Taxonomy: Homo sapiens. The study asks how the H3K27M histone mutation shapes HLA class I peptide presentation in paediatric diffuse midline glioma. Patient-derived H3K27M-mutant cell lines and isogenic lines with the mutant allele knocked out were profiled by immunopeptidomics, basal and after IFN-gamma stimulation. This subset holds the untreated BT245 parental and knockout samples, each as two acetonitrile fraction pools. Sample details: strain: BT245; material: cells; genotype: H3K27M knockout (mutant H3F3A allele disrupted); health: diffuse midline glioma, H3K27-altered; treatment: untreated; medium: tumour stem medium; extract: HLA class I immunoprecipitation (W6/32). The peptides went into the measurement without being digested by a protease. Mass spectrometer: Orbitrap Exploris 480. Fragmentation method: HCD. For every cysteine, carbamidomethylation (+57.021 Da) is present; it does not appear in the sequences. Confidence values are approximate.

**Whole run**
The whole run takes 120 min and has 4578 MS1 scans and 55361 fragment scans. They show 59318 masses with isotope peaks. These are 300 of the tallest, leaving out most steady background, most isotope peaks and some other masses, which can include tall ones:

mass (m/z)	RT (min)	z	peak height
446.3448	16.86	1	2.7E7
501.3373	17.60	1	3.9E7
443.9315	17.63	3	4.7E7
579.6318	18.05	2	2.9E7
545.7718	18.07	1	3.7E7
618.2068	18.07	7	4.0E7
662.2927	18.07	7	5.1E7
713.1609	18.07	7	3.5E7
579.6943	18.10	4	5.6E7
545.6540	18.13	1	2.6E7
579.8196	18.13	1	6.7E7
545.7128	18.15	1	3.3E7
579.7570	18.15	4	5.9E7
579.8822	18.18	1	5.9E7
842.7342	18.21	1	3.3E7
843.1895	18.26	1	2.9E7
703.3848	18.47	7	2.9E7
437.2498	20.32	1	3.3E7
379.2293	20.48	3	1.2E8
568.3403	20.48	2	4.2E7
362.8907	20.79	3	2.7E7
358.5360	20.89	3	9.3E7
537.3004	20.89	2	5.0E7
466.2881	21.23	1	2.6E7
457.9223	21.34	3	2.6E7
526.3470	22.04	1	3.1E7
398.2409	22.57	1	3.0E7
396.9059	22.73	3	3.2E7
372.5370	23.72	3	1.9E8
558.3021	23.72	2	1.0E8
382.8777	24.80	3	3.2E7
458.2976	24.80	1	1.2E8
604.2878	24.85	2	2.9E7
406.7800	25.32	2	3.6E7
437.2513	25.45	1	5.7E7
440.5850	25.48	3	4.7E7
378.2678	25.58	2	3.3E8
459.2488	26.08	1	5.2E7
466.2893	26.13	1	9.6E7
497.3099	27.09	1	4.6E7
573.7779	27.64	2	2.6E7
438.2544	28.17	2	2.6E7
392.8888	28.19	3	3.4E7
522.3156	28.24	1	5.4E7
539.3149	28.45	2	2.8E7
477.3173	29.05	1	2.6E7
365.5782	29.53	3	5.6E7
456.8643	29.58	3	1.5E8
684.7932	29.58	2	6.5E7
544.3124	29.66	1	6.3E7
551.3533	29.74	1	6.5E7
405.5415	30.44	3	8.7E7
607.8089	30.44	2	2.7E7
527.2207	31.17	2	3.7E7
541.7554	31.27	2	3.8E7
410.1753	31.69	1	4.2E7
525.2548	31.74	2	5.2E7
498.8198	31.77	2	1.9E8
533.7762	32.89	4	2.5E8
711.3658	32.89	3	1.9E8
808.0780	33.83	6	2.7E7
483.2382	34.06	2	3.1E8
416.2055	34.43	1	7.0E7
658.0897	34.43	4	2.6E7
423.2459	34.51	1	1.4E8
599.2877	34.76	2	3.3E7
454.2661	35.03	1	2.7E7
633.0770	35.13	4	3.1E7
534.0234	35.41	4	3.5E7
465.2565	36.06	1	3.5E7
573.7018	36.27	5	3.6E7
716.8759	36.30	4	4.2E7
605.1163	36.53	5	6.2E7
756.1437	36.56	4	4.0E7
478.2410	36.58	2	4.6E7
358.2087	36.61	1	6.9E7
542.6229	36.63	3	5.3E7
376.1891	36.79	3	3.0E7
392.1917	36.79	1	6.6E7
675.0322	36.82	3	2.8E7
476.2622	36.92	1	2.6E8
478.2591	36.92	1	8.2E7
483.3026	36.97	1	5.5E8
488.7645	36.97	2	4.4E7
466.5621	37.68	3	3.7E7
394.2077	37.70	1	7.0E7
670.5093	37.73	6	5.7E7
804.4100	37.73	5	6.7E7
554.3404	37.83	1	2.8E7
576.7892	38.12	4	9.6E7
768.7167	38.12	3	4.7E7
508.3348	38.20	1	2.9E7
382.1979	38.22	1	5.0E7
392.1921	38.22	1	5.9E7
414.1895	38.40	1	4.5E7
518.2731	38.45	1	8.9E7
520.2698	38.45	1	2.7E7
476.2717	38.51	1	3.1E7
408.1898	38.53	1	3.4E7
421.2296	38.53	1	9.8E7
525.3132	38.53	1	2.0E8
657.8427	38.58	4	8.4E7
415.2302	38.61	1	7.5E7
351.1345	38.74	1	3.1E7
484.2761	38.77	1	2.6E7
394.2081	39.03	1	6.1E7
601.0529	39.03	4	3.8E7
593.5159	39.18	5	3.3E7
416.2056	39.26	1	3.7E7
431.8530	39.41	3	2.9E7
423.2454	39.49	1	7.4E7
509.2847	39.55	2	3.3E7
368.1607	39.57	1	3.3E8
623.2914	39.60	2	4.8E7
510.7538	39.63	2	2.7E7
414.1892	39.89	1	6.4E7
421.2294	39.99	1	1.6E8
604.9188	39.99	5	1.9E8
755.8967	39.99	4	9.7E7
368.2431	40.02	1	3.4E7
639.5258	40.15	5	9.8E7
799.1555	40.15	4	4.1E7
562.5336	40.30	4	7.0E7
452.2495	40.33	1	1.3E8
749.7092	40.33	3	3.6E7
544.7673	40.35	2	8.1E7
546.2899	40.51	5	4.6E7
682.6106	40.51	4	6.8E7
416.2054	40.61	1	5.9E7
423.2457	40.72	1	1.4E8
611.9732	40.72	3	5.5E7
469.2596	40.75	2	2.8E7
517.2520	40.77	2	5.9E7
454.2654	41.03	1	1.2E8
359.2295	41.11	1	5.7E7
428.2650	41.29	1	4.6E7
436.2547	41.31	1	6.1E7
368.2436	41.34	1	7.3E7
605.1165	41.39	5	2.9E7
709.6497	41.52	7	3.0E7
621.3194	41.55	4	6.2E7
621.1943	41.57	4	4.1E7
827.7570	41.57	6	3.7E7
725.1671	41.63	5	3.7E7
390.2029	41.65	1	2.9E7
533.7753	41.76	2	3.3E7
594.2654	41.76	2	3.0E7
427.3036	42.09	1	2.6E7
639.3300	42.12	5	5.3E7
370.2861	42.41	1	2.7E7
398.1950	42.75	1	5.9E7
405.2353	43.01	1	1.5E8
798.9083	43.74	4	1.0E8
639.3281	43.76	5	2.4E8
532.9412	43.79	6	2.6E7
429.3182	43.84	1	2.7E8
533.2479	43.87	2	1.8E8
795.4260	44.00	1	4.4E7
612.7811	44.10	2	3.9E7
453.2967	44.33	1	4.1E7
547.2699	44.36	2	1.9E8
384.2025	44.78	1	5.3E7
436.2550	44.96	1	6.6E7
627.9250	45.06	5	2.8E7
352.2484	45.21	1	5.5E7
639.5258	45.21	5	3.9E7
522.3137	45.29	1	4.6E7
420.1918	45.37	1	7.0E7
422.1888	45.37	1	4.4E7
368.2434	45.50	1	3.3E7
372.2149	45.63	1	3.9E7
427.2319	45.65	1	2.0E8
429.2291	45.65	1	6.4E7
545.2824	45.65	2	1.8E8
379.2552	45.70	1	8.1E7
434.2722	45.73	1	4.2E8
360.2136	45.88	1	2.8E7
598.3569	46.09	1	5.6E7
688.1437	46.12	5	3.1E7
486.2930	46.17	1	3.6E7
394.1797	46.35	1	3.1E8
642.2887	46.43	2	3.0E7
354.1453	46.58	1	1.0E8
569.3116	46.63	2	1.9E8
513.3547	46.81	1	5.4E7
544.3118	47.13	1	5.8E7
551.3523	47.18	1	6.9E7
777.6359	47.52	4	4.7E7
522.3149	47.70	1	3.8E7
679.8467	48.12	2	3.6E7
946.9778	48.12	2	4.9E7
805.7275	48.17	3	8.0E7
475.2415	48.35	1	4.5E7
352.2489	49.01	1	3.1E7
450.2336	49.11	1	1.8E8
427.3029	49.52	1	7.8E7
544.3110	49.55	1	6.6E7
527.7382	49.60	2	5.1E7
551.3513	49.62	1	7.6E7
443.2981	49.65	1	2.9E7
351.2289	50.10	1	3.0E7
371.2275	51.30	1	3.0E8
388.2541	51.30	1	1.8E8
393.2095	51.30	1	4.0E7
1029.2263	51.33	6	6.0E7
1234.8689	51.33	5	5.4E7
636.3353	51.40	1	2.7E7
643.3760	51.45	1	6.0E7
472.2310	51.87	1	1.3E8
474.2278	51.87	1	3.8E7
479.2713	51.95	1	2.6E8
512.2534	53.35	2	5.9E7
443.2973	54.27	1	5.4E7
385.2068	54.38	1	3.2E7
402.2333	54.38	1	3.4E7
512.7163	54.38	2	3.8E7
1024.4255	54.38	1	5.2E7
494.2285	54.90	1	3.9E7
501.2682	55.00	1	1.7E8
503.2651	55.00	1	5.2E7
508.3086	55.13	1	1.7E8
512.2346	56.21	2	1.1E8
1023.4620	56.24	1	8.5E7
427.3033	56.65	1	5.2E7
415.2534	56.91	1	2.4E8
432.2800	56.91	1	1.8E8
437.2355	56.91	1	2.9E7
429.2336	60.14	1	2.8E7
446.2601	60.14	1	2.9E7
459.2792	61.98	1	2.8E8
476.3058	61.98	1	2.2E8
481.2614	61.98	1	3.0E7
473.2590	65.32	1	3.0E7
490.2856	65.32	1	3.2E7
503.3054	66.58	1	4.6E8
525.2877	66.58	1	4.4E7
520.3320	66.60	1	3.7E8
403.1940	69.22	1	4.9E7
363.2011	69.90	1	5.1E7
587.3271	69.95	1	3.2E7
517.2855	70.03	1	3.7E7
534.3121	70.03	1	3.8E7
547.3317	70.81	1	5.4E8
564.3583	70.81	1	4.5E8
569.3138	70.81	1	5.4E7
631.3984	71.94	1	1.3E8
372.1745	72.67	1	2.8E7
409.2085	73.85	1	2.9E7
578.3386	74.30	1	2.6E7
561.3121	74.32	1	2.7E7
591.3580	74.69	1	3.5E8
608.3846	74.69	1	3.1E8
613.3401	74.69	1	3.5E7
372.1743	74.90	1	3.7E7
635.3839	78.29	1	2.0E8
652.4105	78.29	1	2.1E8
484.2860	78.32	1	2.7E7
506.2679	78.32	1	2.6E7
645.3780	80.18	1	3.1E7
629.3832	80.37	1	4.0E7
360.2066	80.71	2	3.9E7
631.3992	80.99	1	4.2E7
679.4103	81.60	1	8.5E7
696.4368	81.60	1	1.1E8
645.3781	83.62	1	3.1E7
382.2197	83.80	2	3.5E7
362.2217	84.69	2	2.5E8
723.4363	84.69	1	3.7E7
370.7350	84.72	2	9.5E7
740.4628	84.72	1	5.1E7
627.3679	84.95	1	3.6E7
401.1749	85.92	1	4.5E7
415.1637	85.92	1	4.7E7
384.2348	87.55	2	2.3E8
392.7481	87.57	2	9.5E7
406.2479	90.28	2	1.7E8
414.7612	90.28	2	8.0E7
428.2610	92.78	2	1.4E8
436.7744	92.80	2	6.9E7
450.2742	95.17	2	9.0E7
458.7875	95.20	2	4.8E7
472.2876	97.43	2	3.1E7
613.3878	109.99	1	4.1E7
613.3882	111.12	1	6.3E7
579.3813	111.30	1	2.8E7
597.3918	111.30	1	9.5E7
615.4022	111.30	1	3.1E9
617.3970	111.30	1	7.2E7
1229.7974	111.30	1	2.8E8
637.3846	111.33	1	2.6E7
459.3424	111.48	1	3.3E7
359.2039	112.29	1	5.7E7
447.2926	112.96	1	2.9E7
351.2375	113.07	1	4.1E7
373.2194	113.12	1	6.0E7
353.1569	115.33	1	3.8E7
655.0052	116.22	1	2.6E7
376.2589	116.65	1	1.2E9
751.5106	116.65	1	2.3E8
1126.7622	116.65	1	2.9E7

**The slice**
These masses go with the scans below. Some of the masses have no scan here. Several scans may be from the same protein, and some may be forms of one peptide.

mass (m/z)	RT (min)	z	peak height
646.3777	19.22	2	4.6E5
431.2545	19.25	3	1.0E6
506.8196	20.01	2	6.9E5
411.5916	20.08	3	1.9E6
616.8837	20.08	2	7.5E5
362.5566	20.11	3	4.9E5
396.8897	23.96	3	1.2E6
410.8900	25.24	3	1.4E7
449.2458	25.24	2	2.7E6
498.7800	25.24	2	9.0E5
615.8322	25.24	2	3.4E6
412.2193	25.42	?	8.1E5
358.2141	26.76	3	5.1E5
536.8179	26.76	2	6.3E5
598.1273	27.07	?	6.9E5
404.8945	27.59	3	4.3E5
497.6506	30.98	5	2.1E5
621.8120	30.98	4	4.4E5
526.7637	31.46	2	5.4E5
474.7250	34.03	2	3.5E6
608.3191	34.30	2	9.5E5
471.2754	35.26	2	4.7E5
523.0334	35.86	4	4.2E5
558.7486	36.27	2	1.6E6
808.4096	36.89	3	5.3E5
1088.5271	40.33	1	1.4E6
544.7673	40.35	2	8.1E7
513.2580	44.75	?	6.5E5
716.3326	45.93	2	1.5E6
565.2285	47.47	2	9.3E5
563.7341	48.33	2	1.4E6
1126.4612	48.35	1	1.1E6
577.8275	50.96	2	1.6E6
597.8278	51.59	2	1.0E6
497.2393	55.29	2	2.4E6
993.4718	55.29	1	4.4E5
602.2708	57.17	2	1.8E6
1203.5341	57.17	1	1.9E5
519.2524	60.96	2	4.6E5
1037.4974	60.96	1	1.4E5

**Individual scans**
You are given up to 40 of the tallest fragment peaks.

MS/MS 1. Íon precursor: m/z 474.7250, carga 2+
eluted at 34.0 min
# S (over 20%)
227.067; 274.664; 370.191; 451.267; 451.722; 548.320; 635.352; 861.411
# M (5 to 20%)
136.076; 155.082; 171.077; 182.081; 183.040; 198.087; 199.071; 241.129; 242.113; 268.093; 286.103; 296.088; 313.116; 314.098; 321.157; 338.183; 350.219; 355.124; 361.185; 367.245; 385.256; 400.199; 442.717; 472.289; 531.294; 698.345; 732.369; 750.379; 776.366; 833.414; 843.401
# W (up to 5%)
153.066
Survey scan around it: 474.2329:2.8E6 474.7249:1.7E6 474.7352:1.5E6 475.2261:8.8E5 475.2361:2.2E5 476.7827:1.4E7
Ranked matches:
1. [Gln->pyro-Glu]-QSSDLPRY (fair, 75%)
2. [Gln->pyro-Glu]-QSSDPLRY (speculative, 25%)
Two adjacent residues could be the other way round.
Ions assigned, taking the likeliest candidate:
ion	m/z
immonium Y	136.076
a2	171.077
y1	182.081
b2	199.071
b3-H2O	268.093
y4++	274.664
b3	286.103
y2-NH3	321.157
y2	338.183
int(LPR)	367.245
y4-NH3	531.294
y4	548.320
y6-H2O	732.369
y6	750.379

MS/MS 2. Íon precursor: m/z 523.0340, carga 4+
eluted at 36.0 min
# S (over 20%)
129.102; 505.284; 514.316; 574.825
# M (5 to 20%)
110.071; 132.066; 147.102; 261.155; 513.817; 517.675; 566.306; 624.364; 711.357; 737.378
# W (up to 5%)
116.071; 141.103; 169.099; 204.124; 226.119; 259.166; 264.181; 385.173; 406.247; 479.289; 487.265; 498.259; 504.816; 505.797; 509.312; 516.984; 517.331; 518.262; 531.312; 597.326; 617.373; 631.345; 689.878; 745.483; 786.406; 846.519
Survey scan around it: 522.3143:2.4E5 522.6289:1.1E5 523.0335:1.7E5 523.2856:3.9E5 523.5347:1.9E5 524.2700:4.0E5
Ranked matches:
1. LPSEAVNMVSSQTKTVRKN (firm, 99%)
Ions assigned:
ion	m/z
y2	261.155
int(PSEA)	385.173
b5	498.259
y9++	531.312
y10-NH3++	566.306
y10++	574.825
b6	597.326
y5	617.373
y11++	624.364
y12++	689.878
b7	711.357
y7	846.519

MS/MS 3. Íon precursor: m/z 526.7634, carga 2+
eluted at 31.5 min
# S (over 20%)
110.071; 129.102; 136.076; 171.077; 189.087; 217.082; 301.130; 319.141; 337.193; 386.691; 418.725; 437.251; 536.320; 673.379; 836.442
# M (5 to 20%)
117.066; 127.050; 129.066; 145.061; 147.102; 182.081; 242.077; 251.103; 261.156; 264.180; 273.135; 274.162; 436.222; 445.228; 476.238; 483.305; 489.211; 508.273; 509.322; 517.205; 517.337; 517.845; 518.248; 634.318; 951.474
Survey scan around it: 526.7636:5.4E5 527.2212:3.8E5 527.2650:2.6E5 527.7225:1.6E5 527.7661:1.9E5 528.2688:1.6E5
Ranked matches:
1. TDYHVRVY (firm, 99%)
Ions assigned:
ion	m/z
immonium H	110.071
immonium Y	136.076
y1	182.081
a2	189.087
b2	217.082
int(YH-CO)	273.135
int(YH)	301.130
y5++	337.193
b6++	386.691
y6++	418.725
b7++	436.222
y3	437.251
y7++	476.238
a4	489.211
b4	517.205
p-NH3++	518.248
y4	536.320
y5	673.379
y6	836.442
y7	951.474

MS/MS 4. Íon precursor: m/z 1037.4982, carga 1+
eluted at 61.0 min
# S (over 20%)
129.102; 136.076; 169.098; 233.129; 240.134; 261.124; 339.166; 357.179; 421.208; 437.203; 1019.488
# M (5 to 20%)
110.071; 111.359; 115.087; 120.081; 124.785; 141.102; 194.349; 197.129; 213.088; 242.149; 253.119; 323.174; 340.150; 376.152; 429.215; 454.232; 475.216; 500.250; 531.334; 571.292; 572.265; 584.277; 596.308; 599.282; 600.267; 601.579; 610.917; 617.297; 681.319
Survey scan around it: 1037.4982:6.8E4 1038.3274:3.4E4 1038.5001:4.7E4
Ranked matches:
1. QLDPYPAAY (firm, 99%)
Ions assigned:
ion	m/z
immonium Y	136.076
int(PA-CO)	141.102
int(PA)	169.098
int(DP)	213.088
int(PY-CO)	233.129
int(PAA)	240.134
b2	242.149
y2	253.119
int(PY)	261.124
b3	357.179
int(DPY)	376.152
y4	421.208
int(PYPA)	429.215
b4-NH3	437.203
b4	454.232
int(PYPAA)	500.250
y5	584.277
b5-H2O	599.282
b5-NH3	600.267
b5	617.297
y6	681.319
p-H2O	1019.488

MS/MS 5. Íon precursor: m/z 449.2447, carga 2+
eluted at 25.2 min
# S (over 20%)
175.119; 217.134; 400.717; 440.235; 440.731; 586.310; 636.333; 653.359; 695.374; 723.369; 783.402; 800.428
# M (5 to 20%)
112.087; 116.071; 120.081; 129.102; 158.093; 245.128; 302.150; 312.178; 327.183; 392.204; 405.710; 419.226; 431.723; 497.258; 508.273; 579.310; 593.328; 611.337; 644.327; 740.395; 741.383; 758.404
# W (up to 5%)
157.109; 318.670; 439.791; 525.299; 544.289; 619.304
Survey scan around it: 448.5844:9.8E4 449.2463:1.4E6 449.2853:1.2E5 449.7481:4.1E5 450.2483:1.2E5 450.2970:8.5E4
Ranked matches:
1. PFGAGRHR (firm, 99%)
Ions assigned:
ion	m/z
immonium R-NH3	112.087
immonium F	120.081
y1-H2O	157.109
y1-NH3	158.093
y1	175.119
a2	217.134
b2	245.128
b3	302.150
y2	312.178
y6-NH3++	318.670
y6++	327.183
y7-NH3++	392.204
y7++	400.717
p-H2O++	440.235
p-NH3++	440.731
y4-NH3	508.273
y4	525.299
y5-NH3	579.310
b6	586.310
y6-NH3	636.333
y6	653.359
a7	695.374
b7	723.369
y7-NH3	783.402
y7	800.428

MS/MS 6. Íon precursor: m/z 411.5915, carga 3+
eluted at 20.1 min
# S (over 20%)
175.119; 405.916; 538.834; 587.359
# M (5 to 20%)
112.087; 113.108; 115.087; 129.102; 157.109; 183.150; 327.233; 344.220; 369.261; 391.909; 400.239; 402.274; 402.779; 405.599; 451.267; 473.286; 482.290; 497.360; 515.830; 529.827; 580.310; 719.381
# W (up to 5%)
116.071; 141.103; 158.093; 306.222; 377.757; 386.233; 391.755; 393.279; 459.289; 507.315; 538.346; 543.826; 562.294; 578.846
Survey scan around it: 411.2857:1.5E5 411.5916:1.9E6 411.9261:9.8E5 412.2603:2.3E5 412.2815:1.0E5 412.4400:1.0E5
Ranked matches:
1. RLVKREYLR (firm, 99%)
Ions assigned:
ion	m/z
immonium R-NH3	112.087
y1-H2O	157.109
y1-NH3	158.093
y1	175.119
b5++	327.233
b3	369.261
b6++	391.755
p-NH3+++	405.916
y3	451.267
b7++	473.286
y7++	482.290
b4	497.360
b8++	529.827
y8++	538.834
y4-H2O	562.294
y4	580.310
y5-NH3	719.381

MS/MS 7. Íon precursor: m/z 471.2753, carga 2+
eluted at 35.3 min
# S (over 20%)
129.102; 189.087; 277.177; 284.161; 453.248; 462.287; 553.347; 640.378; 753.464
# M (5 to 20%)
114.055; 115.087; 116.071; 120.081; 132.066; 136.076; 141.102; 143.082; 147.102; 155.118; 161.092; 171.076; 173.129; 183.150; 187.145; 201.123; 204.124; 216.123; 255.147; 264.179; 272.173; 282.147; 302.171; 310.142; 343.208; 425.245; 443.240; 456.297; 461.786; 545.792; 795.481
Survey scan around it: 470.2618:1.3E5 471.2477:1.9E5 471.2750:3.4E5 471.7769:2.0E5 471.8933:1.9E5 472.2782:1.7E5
Ranked matches:
1. STLSPIAPR (firm, 99%)
Ions assigned:
ion	m/z
a2	161.092
b2-H2O	171.076
int(LS-CO)	173.129
b2	189.087
int(LS)	201.123
y2-NH3	255.147
y2	272.173
y5++	277.177
b3-H2O	284.161
b3	302.171
y3	343.208
y4	456.297
y5	553.347
y6	640.378
y7	753.464

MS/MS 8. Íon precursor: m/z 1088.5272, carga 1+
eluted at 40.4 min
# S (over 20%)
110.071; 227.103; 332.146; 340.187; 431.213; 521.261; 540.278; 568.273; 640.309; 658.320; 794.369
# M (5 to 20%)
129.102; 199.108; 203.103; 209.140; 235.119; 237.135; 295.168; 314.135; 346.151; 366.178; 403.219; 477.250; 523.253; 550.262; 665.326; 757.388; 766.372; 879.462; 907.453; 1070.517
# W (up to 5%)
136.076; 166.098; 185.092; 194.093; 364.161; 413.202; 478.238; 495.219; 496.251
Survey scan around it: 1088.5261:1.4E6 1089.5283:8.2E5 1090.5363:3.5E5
Ranked matches:
1. TTEVHPELY (firm, 99%)
Ions assigned:
ion	m/z
immonium H	110.071
immonium Y	136.076
int(PE-CO)	199.108
b2	203.103
int(VH-CO)	209.140
int(PE)	227.103
int(HP)	235.119
int(VH)	237.135
y2	295.168
b3	332.146
int(PEL)	340.187
int(HPE-H2O)	346.151
int(HPE)	364.161
int(EVH)	366.178
a4	403.219
b4-H2O	413.202
b4	431.213
y4	521.261
a5	540.278
b5-H2O	550.262
b5	568.273
y5-H2O	640.309
y5	658.320
b6	665.326
y6	757.388
a7	766.372
b7	794.369
a8	879.462
b8	907.453
p-H2O	1070.517

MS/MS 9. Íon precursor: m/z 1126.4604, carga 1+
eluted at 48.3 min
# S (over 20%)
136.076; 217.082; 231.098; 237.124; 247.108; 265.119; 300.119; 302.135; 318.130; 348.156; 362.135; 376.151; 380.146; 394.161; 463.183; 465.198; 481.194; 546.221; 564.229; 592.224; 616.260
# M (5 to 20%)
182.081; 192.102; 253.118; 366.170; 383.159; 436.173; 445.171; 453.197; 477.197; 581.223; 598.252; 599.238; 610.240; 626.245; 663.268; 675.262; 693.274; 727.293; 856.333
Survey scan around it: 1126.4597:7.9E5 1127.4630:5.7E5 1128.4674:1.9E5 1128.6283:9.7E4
Ranked matches:
1. YTDTYTEAY (firm, 99%)
Ions assigned:
ion	m/z
immonium Y	136.076
y1	182.081
int(TD)	217.082
int(TE)	231.098
a2	237.124
y2	253.118
b2	265.119
int(TDT-H2O)	300.119
int(TEA)	302.135
int(TDT)	318.130
int(YTE-H2O)	376.151
b3	380.146
int(YTE)	394.161
a4	453.197
b4-H2O	463.183
y4-H2O	465.198
b4	481.194
b5-H2O	626.245
b6-H2O	727.293
b7-H2O	856.333

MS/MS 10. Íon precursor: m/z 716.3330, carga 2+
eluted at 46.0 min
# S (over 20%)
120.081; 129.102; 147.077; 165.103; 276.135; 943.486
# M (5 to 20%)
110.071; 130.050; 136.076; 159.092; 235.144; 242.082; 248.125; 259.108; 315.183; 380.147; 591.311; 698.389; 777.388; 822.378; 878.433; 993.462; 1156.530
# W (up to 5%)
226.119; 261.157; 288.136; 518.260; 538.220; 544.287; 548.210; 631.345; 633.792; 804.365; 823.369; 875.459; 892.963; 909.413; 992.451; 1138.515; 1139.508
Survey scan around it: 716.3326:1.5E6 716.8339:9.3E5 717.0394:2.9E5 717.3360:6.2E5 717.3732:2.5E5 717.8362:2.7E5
Ranked matches:
1. FQYDTWKQSTQ (firm, 99%)
Ions assigned:
ion	m/z
immonium F	120.081
y1-NH3	130.050
immonium Y	136.076
y1	147.077
immonium W	159.092
y2	248.125
b2-NH3	259.108
b2	276.135
int(TW)	288.136
int(WK)	315.183
int(YDT)	380.147
int(TWKQ)	544.287
y5	591.311
y10-H2O++	633.792
y6	777.388
y7	878.433
y8	993.462
y9-H2O	1138.515
y9-NH3	1139.508
y9	1156.530

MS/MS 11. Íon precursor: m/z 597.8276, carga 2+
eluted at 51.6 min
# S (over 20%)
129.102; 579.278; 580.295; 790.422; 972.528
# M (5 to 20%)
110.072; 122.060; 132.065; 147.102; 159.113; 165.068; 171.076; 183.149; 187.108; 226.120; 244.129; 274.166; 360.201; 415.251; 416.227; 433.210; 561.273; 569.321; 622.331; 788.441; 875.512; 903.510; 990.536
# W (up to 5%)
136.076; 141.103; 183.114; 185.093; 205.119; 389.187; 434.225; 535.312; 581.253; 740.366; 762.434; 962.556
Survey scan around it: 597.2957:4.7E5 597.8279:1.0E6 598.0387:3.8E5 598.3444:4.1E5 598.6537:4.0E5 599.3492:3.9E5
Ranked matches:
1. [Acetyl]-AAPRPSPAISVS (good, 95%)
Ions assigned:
ion	m/z
b2	185.093
y2-H2O	187.108
y2	205.119
b7++	360.201
b5	535.312
b6	622.331
a8	762.434
b8	790.422
a9	875.512
b9	903.510
b10-H2O	972.528
b10	990.536

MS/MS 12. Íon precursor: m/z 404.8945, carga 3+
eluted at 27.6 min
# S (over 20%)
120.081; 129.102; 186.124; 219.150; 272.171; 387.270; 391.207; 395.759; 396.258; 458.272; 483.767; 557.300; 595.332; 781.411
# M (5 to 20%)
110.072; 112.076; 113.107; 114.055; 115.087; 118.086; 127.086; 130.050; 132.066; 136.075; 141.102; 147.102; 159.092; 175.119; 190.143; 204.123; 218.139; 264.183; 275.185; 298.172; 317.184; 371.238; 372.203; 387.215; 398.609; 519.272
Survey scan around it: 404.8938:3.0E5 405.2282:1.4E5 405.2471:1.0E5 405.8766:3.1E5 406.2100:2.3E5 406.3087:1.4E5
Ranked matches:
1. VFGKWHSVPR (firm, 99%)
Ions assigned:
ion	m/z
immonium H	110.072
immonium F	120.081
immonium W	159.092
y1	175.119
y3++	186.124
a2	219.150
y2	272.171
y5++	298.172
y3	371.238
int(GKW)	372.203
y6++	391.207
y4	458.272
y8++	483.767
int(FGKW)	519.272
y9++	557.300
y5	595.332
y6	781.411

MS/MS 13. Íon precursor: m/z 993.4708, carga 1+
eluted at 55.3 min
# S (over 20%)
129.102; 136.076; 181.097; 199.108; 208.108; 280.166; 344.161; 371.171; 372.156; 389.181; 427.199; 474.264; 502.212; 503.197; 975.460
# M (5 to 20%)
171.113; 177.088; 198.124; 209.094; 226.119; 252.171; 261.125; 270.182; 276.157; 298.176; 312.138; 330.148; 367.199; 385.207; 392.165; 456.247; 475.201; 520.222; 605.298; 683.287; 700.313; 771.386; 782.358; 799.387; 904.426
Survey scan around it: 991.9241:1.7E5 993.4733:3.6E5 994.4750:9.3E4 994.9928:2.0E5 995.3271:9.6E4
Ranked matches:
1. QPYMPTVSA (firm, 99%)
Ions assigned:
ion	m/z
immonium Y	136.076
int(PT-CO)	171.113
y2	177.088
int(PT-H2O)	181.097
a2	198.124
int(PT)	199.108
b2	226.119
int(PY)	261.125
y3	276.157
int(PTV-H2O)	280.166
int(PTV)	298.176
int(MPT-H2O)	312.138
int(MPT)	330.148
int(PTVS)	385.207
b3	389.181
int(PYM)	392.165
y5-H2O	456.247
y5	474.264
b4-H2O	502.212
b4-NH3	503.197
b4	520.222
y6	605.298
b6-H2O	700.313
b7-H2O	799.387
b8	904.426
p-H2O	975.460

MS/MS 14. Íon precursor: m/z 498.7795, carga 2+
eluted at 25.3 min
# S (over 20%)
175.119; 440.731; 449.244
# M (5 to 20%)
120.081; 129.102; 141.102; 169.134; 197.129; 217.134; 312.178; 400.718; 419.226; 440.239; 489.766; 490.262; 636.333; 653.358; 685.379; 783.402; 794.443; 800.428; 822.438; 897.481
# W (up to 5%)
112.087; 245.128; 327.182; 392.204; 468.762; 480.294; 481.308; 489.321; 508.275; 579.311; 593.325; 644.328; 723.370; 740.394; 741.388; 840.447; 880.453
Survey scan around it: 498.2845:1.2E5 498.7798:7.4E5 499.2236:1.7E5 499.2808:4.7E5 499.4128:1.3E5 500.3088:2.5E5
Relative to scan 5, this peptide measures about 99.07 Da heavier. Recurring here: scan 5's y1, y2, y6, y6++, y7 and y7++. Moved by the same mass: scan 5's b6 to 685.379 (b7 here), b7 to 822.438 (b8 here).
Ranked matches:
1. VPFGAGRHR (firm, 99%)
Ions assigned:
ion	m/z
immonium R-NH3	112.087
immonium F	120.081
a2	169.134
y1	175.119
b2	197.129
int(PF-CO)	217.134
int(PF)	245.128
y2	312.178
y6++	327.182
y7-NH3++	392.204
y7++	400.718
y8-NH3++	440.731
y8++	449.244
p-NH3++	490.262
y4-NH3	508.275
y5-NH3	579.311
y6-NH3	636.333
y6	653.358
b7	685.379
y7-NH3	783.402
a8	794.443
y7	800.428
b8	822.438
y8-NH3	880.453
y8	897.481

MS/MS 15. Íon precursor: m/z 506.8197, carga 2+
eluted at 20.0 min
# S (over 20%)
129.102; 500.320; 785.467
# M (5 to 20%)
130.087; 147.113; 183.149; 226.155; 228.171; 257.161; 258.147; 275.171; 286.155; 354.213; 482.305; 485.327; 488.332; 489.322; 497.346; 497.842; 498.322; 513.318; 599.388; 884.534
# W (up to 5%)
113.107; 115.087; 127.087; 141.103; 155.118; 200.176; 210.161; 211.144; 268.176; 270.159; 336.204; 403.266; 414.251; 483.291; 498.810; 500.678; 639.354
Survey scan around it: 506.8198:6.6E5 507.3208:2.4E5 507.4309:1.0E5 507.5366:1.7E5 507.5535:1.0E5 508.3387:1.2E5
Ranked matches:
1. KVWVPKQK (firm, 99%)
Ions assigned:
ion	m/z
y1-H2O	129.102
y1-NH3	130.087
y1	147.113
a2	200.176
b2-H2O	210.161
b2-NH3	211.144
int(PK)	226.155
b2	228.171
b4++	257.161
y2-NH3	258.147
y2	275.171
int(VW)	286.155
int(PKQ)	354.213
y3	403.266
b3	414.251
y4-H2O	482.305
y4-NH3	483.291
a4	485.327
y4	500.320
b4	513.318
y5	599.388
y6	785.467
y7	884.534

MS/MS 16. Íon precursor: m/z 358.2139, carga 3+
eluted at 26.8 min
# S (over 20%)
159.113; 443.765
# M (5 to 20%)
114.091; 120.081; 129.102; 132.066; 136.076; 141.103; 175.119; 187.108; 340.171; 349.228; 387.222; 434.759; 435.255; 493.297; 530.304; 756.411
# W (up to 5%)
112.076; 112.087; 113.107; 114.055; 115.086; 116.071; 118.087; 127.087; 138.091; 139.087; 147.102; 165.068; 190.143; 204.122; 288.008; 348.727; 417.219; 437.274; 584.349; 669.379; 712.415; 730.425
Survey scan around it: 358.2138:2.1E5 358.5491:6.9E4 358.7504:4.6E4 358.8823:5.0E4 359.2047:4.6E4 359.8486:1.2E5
Ranked matches:
1. SVLSRINQR (firm, 99%)
Ions assigned:
ion	m/z
immonium R-NH3	112.087
a2	159.113
y1	175.119
b2	187.108
b4	387.222
y3	417.219
y7-H2O++	434.759
y7-NH3++	435.255
y7++	443.765
y8++	493.297
y4	530.304
y5-NH3	669.379
y6-NH3	756.411

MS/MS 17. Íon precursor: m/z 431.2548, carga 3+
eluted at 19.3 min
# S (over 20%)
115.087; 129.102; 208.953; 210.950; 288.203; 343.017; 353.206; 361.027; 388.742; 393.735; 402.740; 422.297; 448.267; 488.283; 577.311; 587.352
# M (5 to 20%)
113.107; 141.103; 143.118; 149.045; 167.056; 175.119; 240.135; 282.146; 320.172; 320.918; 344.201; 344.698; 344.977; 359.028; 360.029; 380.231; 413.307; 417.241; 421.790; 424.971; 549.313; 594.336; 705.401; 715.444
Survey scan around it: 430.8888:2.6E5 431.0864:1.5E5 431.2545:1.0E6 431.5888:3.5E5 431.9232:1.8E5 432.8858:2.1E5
Ranked matches:
1. RYKEKVAELR (firm, 99%)
Ions assigned:
ion	m/z
y1	175.119
y2	288.203
b2	320.172
b5-H2O++	344.201
b5++	353.206
b6-H2O++	393.735
b6++	402.740
y3	417.241
b3	448.267
y4	488.283
a4	549.313
b4	577.311
y5	587.352
b5	705.401
y6	715.444

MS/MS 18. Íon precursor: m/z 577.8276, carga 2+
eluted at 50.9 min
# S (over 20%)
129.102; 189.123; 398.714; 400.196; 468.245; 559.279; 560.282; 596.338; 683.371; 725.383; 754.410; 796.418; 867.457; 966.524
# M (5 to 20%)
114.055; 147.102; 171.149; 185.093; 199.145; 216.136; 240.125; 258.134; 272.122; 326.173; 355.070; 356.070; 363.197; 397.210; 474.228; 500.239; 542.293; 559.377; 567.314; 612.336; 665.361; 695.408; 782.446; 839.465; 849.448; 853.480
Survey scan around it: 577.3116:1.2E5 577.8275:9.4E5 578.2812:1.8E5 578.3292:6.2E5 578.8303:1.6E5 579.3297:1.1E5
Ranked matches:
1. [Acetyl]-AASKPVEAAVVA (good, 95%)
Ions assigned:
ion	m/z
b1	114.055
b2	185.093
y2	189.123
b3	272.122
int(PVE)	326.173
b7++	363.197
int(PVEA)	397.210
b8++	398.714
int(PVEAA)	468.245
int(PVEAAV)	567.314
b6	596.338
b7	725.383
b8	796.418
a9	839.465
b9-H2O	849.448
b9	867.457
b10	966.524

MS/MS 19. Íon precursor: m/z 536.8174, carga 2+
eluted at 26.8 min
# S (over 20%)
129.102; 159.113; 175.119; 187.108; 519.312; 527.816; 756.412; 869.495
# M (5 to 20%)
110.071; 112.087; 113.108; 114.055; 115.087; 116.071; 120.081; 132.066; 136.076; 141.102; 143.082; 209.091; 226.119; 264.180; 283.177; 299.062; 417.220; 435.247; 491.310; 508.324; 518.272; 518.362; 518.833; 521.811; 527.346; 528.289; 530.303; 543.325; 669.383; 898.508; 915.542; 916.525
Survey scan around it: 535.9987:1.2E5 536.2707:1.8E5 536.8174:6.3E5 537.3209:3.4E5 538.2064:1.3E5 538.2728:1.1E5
The same neutral mass as scan 16, at another charge and at about the same time. Shared peaks include scan 16's b2, y1, y3 and y4.
Ranked matches:
1. SVLSRINQR (firm, 99%)
Ions assigned:
ion	m/z
immonium R-NH3	112.087
a2	159.113
y1	175.119
b2	187.108
y3	417.220
y7-NH3++	435.247
p-H2O++	527.816
y4	530.303
b5	543.325
y5-NH3	669.383
y6-NH3	756.412
y7-NH3	869.495
b8	898.508

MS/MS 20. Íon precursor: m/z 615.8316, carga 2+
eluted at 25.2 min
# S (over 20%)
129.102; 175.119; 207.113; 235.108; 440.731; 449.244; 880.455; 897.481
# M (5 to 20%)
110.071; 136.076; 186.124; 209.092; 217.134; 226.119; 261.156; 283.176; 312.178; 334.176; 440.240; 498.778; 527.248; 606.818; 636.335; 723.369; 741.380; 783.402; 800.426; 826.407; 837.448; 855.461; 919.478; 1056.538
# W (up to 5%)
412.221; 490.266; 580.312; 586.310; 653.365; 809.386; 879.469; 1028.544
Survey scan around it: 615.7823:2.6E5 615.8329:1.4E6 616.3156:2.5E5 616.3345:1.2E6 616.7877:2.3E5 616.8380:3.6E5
Against scan 14, this peptide measures about 234.10 Da heavier. The peaks in common include scan 14's y1, y2, y6, y7, y8 and y8++. Moved by the same mass: that scan's b7 to 919.478 (b9 here), b8 to 1056.538 (b10 here).
Ranked matches:
1. AYVPFGAGRHR (firm, 99%)
Ions assigned:
ion	m/z
immonium H	110.071
immonium Y	136.076
y1	175.119
a2	207.113
b2	235.108
y2	312.178
b3	334.176
y8-NH3++	440.731
y8++	449.244
y9-NH3++	490.266
y9++	498.778
y10++	580.312
int(PFGAGR)	586.310
p-H2O++	606.818
y6-NH3	636.335
y6	653.365
y7-NH3	783.402
y7	800.426
y8-NH3	880.455
y8	897.481
b9	919.478
a10	1028.544
b10	1056.538

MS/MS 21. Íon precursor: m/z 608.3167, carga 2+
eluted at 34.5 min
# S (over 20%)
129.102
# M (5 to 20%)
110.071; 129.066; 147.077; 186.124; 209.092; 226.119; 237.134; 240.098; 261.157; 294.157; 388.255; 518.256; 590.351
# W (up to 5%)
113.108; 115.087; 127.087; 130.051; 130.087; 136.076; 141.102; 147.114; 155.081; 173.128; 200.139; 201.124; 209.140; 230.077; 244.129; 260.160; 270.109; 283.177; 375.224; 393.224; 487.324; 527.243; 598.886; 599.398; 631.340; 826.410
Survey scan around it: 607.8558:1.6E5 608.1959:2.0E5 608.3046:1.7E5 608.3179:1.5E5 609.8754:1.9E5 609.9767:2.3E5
Ranked matches:
1. EQEENVVKIQ (good, 90%)
Ions assigned:
ion	m/z
y1-H2O	129.066
y1-NH3	130.051
y1	147.077
b2-H2O	240.098
y2	260.160
y3	388.255
y4	487.324

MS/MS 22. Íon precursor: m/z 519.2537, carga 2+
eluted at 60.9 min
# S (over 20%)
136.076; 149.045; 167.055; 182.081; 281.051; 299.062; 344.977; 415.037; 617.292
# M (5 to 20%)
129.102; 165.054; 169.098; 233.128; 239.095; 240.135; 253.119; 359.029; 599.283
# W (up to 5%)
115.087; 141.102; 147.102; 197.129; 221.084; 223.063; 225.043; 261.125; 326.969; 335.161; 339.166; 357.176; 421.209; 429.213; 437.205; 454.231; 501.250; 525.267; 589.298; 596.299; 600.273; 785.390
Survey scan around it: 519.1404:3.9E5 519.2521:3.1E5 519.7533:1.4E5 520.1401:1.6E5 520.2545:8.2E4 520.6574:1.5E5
The same neutral mass as scan 4, at another charge and at about the same time. Shared peaks include that scan's b3, b4, b5, y2 and y4.
Ranked matches:
1. QLDPYPAAY (firm, 99%)
Ions assigned:
ion	m/z
immonium Y	136.076
y1	182.081
int(PAA)	240.135
y2	253.119
b3-H2O	339.166
b3	357.176
y4	421.209
int(PYPA)	429.213
b4-NH3	437.205
b4	454.231
a5	589.298
b5-H2O	599.283
b5-NH3	600.273
b5	617.292
b7	785.390

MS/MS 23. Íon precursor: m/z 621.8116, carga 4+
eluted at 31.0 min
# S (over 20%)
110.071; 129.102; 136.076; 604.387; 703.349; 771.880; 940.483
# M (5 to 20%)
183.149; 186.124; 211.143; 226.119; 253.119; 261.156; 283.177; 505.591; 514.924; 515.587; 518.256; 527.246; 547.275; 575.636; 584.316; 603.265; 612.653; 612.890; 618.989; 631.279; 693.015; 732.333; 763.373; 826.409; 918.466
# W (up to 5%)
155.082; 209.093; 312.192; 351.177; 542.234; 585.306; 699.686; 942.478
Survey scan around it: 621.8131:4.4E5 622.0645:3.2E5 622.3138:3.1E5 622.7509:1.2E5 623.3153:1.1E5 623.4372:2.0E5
Ranked matches:
1. ARLQDQLDHRGDHPLTPGSHYA (good, 90%)
Ions assigned:
ion	m/z
immonium H	110.071
immonium Y	136.076
int(PG)	155.082
int(PL-CO)	183.149
int(PL)	211.143
y2	253.119
int(PLT)	312.192
b13+++	514.924
y14+++	515.587
int(PGSHY)	542.234
b14+++	547.275
b5	584.316
y6	631.279
b12++	703.349
y7	732.333
b13-NH3++	763.373
b13++	771.880
b16-H2O++	918.466
b8	940.483
y9	942.478

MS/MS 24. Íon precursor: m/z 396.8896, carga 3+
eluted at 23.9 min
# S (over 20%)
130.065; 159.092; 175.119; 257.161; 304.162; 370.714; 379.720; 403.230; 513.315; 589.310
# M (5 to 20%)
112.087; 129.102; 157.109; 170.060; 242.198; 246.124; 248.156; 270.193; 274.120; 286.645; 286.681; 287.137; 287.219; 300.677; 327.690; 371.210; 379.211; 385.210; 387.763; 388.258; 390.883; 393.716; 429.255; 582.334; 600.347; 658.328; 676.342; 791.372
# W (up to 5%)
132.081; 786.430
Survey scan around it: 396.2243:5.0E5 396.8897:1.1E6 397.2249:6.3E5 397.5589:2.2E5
Ranked matches:
1. RLKDSWVER (firm, 99%)
Ions assigned:
ion	m/z
immonium R-NH3	112.087
y1-H2O	157.109
immonium W	159.092
y1	175.119
a2	242.198
int(SW-CO)	246.124
b4-H2O++	248.156
b4++	257.161
b2	270.193
int(SW)	274.120
y4-NH3++	286.645
y2-NH3	287.137
b5++	300.677
y2	304.162
p-H2O+++	390.883
b6++	393.716
y3	403.230
b4	513.315
b5-H2O	582.334
y4	589.310
b5	600.347
y5-H2O	658.328
y5	676.342
b6	786.430
y6	791.372

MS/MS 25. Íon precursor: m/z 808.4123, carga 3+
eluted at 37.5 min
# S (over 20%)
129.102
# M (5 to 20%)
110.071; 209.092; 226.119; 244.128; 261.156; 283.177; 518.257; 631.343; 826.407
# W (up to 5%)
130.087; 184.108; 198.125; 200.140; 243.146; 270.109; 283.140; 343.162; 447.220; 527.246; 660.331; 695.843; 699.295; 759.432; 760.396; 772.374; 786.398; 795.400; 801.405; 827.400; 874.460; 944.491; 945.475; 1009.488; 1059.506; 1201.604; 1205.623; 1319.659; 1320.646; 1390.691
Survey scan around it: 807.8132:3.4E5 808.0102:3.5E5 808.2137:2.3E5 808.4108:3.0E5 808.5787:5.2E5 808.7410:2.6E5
Ranked matches:
1. KILLSSSGCSADIDSGKQSLPYP (tentative, 60%)
Ions assigned:
ion	m/z
y12++	660.331
y13++	695.843
b12-H2O	1201.604
y12	1319.659
y13	1390.691

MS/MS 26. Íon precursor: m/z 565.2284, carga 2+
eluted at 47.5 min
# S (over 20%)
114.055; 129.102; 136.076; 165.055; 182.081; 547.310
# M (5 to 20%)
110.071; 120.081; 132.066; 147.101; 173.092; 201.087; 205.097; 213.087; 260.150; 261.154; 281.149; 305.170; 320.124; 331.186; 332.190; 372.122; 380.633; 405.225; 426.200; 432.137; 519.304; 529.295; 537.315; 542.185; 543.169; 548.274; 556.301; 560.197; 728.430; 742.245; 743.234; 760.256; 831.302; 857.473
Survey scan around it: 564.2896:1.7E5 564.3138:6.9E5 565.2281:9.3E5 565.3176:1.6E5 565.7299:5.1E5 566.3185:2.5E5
Ranked matches:
1. QSDNDMSAVY (good, 90%)
Ions assigned:
ion	m/z
immonium Y	136.076
y1	182.081
y2	281.149
int(SDND)	432.137
b5-H2O	542.185
b5-NH3	543.169
b5	560.197
b7-H2O	760.256
b8-H2O	831.302

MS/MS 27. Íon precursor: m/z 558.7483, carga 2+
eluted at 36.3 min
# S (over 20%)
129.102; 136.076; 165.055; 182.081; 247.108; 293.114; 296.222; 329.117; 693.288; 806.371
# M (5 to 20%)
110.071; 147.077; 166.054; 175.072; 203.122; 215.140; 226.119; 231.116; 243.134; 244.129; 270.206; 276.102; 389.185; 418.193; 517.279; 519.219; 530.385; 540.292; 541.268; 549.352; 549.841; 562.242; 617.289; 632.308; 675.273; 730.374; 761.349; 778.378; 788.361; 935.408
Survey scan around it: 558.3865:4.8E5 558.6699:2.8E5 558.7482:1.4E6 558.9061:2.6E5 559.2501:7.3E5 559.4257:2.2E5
Ranked matches:
1. SSDKSGMIEY (firm, 99%)
Ions assigned:
ion	m/z
immonium Y	136.076
a2	147.077
b2	175.072
y1	182.081
int(IE-CO)	215.140
int(IE)	243.134
int(DK)	244.129
int(SGM)	276.102
y2-H2O	293.114
int(SGMI)	389.185
b4	418.193
b6	562.242
b7-H2O	675.273
b7	693.288
a8	778.378
b8-H2O	788.361
b8	806.371
b9	935.408

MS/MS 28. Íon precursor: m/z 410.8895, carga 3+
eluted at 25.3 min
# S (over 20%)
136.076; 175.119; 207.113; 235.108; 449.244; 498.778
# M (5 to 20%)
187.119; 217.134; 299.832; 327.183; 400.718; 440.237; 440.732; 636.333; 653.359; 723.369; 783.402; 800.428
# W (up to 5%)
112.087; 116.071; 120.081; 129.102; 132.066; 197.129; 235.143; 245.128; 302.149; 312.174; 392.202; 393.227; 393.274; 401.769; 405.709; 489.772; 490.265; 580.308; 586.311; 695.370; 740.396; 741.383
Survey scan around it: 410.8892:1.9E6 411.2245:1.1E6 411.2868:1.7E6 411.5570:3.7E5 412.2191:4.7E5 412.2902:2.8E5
Same neutral mass as scan 20, at another charge and at about the same time. The peaks in common include scan 20's b2, y1, y2, y6, y7, y8++, y9++ and y10++.
Ranked matches:
1. AYVPFGAGRHR (firm, 99%)
Ions assigned:
ion	m/z
immonium R-NH3	112.087
immonium F	120.081
immonium Y	136.076
y1	175.119
int(VP)	197.129
a2	207.113
int(PF-CO)	217.134
b2	235.108
int(PF)	245.128
y8+++	299.832
int(PFG)	302.149
y2	312.174
y6++	327.183
y7-NH3++	392.202
y7++	400.718
y8-NH3++	440.732
y8++	449.244
y9-NH3++	490.265
y9++	498.778
y10++	580.308
int(PFGAGR)	586.311
y6-NH3	636.333
y6	653.359
y7-NH3	783.402
y7	800.428

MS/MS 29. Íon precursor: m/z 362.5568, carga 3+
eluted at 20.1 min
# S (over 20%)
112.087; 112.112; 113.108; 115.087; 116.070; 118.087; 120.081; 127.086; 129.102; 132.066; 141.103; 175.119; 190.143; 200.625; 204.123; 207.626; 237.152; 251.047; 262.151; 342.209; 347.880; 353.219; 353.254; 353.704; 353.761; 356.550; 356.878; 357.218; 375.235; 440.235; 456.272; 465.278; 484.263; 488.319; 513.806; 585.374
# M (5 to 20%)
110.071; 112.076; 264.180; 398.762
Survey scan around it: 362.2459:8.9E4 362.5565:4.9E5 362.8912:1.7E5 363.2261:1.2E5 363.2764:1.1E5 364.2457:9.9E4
Ranked matches:
1. RSRTPLISR (fair, 75%)
2. RTRSPLLSR (speculative, 25%)
Another sequence also explains some of the peaks.
Ions assigned, taking the likeliest candidate:
ion	m/z
immonium R-NH3	112.087
y1	175.119
b3++	200.625
y2	262.151
p-H2O+++	356.550
p-NH3+++	356.878
y3	375.235
b8++	456.272
y8++	465.278
b4-NH3	484.263
y4	488.319
y5	585.374

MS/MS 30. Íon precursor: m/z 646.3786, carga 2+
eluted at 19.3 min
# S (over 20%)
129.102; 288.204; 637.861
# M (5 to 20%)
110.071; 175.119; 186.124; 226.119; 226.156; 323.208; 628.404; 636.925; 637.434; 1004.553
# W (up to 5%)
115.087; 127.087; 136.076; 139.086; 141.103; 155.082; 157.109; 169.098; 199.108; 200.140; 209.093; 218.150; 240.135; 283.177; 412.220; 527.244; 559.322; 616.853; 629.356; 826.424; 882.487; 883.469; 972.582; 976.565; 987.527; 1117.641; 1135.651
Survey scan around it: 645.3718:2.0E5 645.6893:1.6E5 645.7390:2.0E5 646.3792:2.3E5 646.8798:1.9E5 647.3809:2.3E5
Ranked matches:
1. RYKEKVAELR (good, 90%)
Ions assigned:
ion	m/z
immonium Y	136.076
y1-H2O	157.109
y1	175.119
y2	288.204
b9++	559.322
p-NH3++	637.861
y8	972.582
a8	976.565
b8-NH3	987.527
b8	1004.553
b9	1117.641
y9	1135.651

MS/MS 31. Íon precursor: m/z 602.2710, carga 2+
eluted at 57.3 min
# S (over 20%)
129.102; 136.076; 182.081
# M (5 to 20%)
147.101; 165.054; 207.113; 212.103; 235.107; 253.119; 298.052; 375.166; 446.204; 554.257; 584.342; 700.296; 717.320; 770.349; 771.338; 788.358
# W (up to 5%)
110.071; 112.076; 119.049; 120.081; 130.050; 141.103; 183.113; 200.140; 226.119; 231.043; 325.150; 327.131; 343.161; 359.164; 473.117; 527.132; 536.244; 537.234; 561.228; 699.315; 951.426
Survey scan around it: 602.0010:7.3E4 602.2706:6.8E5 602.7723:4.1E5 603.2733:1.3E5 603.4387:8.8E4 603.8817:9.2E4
Ranked matches:
1. QVDPNYAYAY (firm, 99%)
Ions assigned:
ion	m/z
immonium Y	136.076
y1	182.081
a2	200.140
int(PN)	212.103
y2-H2O	235.107
y2	253.119
b3-H2O	325.150
int(DPN)	327.131
b3	343.161
int(PNY)	375.166
int(PNYA)	446.204
b5-H2O	536.244
b5-NH3	537.234
b5	554.257
b6-H2O	699.315
b6-NH3	700.296
b6	717.320
b7-H2O	770.349
b7-NH3	771.338
b7	788.358
b8	951.426

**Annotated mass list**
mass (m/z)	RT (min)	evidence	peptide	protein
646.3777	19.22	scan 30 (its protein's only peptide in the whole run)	RYKEKVAELR	KAT7 (rests on one peptide)
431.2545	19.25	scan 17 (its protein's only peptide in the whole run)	RYKEKVAELR	KAT7 (rests on one peptide)
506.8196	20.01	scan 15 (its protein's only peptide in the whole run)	KVWVPKQK	TMOD1 (rests on one peptide)
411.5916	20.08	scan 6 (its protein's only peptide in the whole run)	RLVKREYLR	REC8 (rests on one peptide)
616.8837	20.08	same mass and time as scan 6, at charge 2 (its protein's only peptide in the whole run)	RLVKREYLR	REC8 (rests on one peptide)
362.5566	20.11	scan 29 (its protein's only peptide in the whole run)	RSRTPLISR (uncertain)	SRRM2, if the peptide is right (rests on one peptide)
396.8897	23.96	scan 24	RLKDSWVER	CYP51A1
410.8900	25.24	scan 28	AYVPFGAGRHR	CYP51A1
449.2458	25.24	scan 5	PFGAGRHR	CYP51A1
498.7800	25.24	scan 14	VPFGAGRHR	CYP51A1
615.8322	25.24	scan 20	AYVPFGAGRHR	CYP51A1
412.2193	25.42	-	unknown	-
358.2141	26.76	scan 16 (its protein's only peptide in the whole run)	SVLSRINQR	AKAP8L (rests on one peptide)
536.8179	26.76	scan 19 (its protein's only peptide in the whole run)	SVLSRINQR	AKAP8L (rests on one peptide)
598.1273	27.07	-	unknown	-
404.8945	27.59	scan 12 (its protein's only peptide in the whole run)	VFGKWHSVPR	ALKBH2 (rests on one peptide)
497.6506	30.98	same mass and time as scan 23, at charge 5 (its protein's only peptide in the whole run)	ARLQDQLDHRGDHPLTPGSHYA	ORAI1 (rests on one peptide)
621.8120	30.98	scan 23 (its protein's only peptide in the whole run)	ARLQDQLDHRGDHPLTPGSHYA	ORAI1 (rests on one peptide)
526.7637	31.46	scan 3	TDYHVRVY	FNDC3B
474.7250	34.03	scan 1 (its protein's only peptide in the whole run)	[Gln->pyro-Glu]-QSSDLPRY (uncertain)	ZNF285, if the peptide is right (rests on one peptide)
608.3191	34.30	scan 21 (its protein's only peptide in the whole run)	EQEENVVKIQ	IQGAP2 (rests on one peptide)
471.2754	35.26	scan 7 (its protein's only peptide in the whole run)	STLSPIAPR	ELK1 (rests on one peptide)
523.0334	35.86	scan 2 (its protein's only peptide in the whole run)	LPSEAVNMVSSQTKTVRKN	OCC1 (rests on one peptide)
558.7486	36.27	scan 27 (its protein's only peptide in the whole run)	SSDKSGMIEY	PPWD1 (rests on one peptide)
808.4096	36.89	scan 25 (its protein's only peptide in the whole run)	KILLSSSGCSADIDSGKQSLPYP (uncertain)	LRRC8B, if the peptide is right (rests on one peptide)
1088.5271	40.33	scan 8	TTEVHPELY	ERGIC3
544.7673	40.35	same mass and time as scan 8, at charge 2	TTEVHPELY	ERGIC3
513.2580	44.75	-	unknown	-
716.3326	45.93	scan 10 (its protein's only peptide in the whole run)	FQYDTWKQSTQ	IGF2 (rests on one peptide)
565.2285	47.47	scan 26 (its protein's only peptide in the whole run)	QSDNDMSAVY	GLYR1 (rests on one peptide)
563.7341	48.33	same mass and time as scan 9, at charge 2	YTDTYTEAY	SON
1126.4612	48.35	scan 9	YTDTYTEAY	SON
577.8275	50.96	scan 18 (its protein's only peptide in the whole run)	[Acetyl]-AASKPVEAAVVA	TOMM70 (rests on one peptide)
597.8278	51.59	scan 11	[Acetyl]-AAPRPSPAISVS	ZYX
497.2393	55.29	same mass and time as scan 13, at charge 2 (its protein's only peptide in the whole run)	QPYMPTVSA	MARS1 (rests on one peptide)
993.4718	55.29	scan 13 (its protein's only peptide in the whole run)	QPYMPTVSA	MARS1 (rests on one peptide)
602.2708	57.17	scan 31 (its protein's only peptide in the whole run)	QVDPNYAYAY	CDC27 (rests on one peptide)
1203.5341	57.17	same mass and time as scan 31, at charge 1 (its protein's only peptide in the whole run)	QVDPNYAYAY	CDC27 (rests on one peptide)
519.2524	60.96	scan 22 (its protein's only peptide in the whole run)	QLDPYPAAY	SOX21 (rests on one peptide)
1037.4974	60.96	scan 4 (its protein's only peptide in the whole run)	QLDPYPAAY	SOX21 (rests on one peptide)

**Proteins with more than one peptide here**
- Scans 5, 14, 20, 24 and 28: 4 peptides of Lanosterol 14-alpha demethylase (CYP51A1, Q16850). These scans cover residues 416-424 and 444-454 of its 509 residues.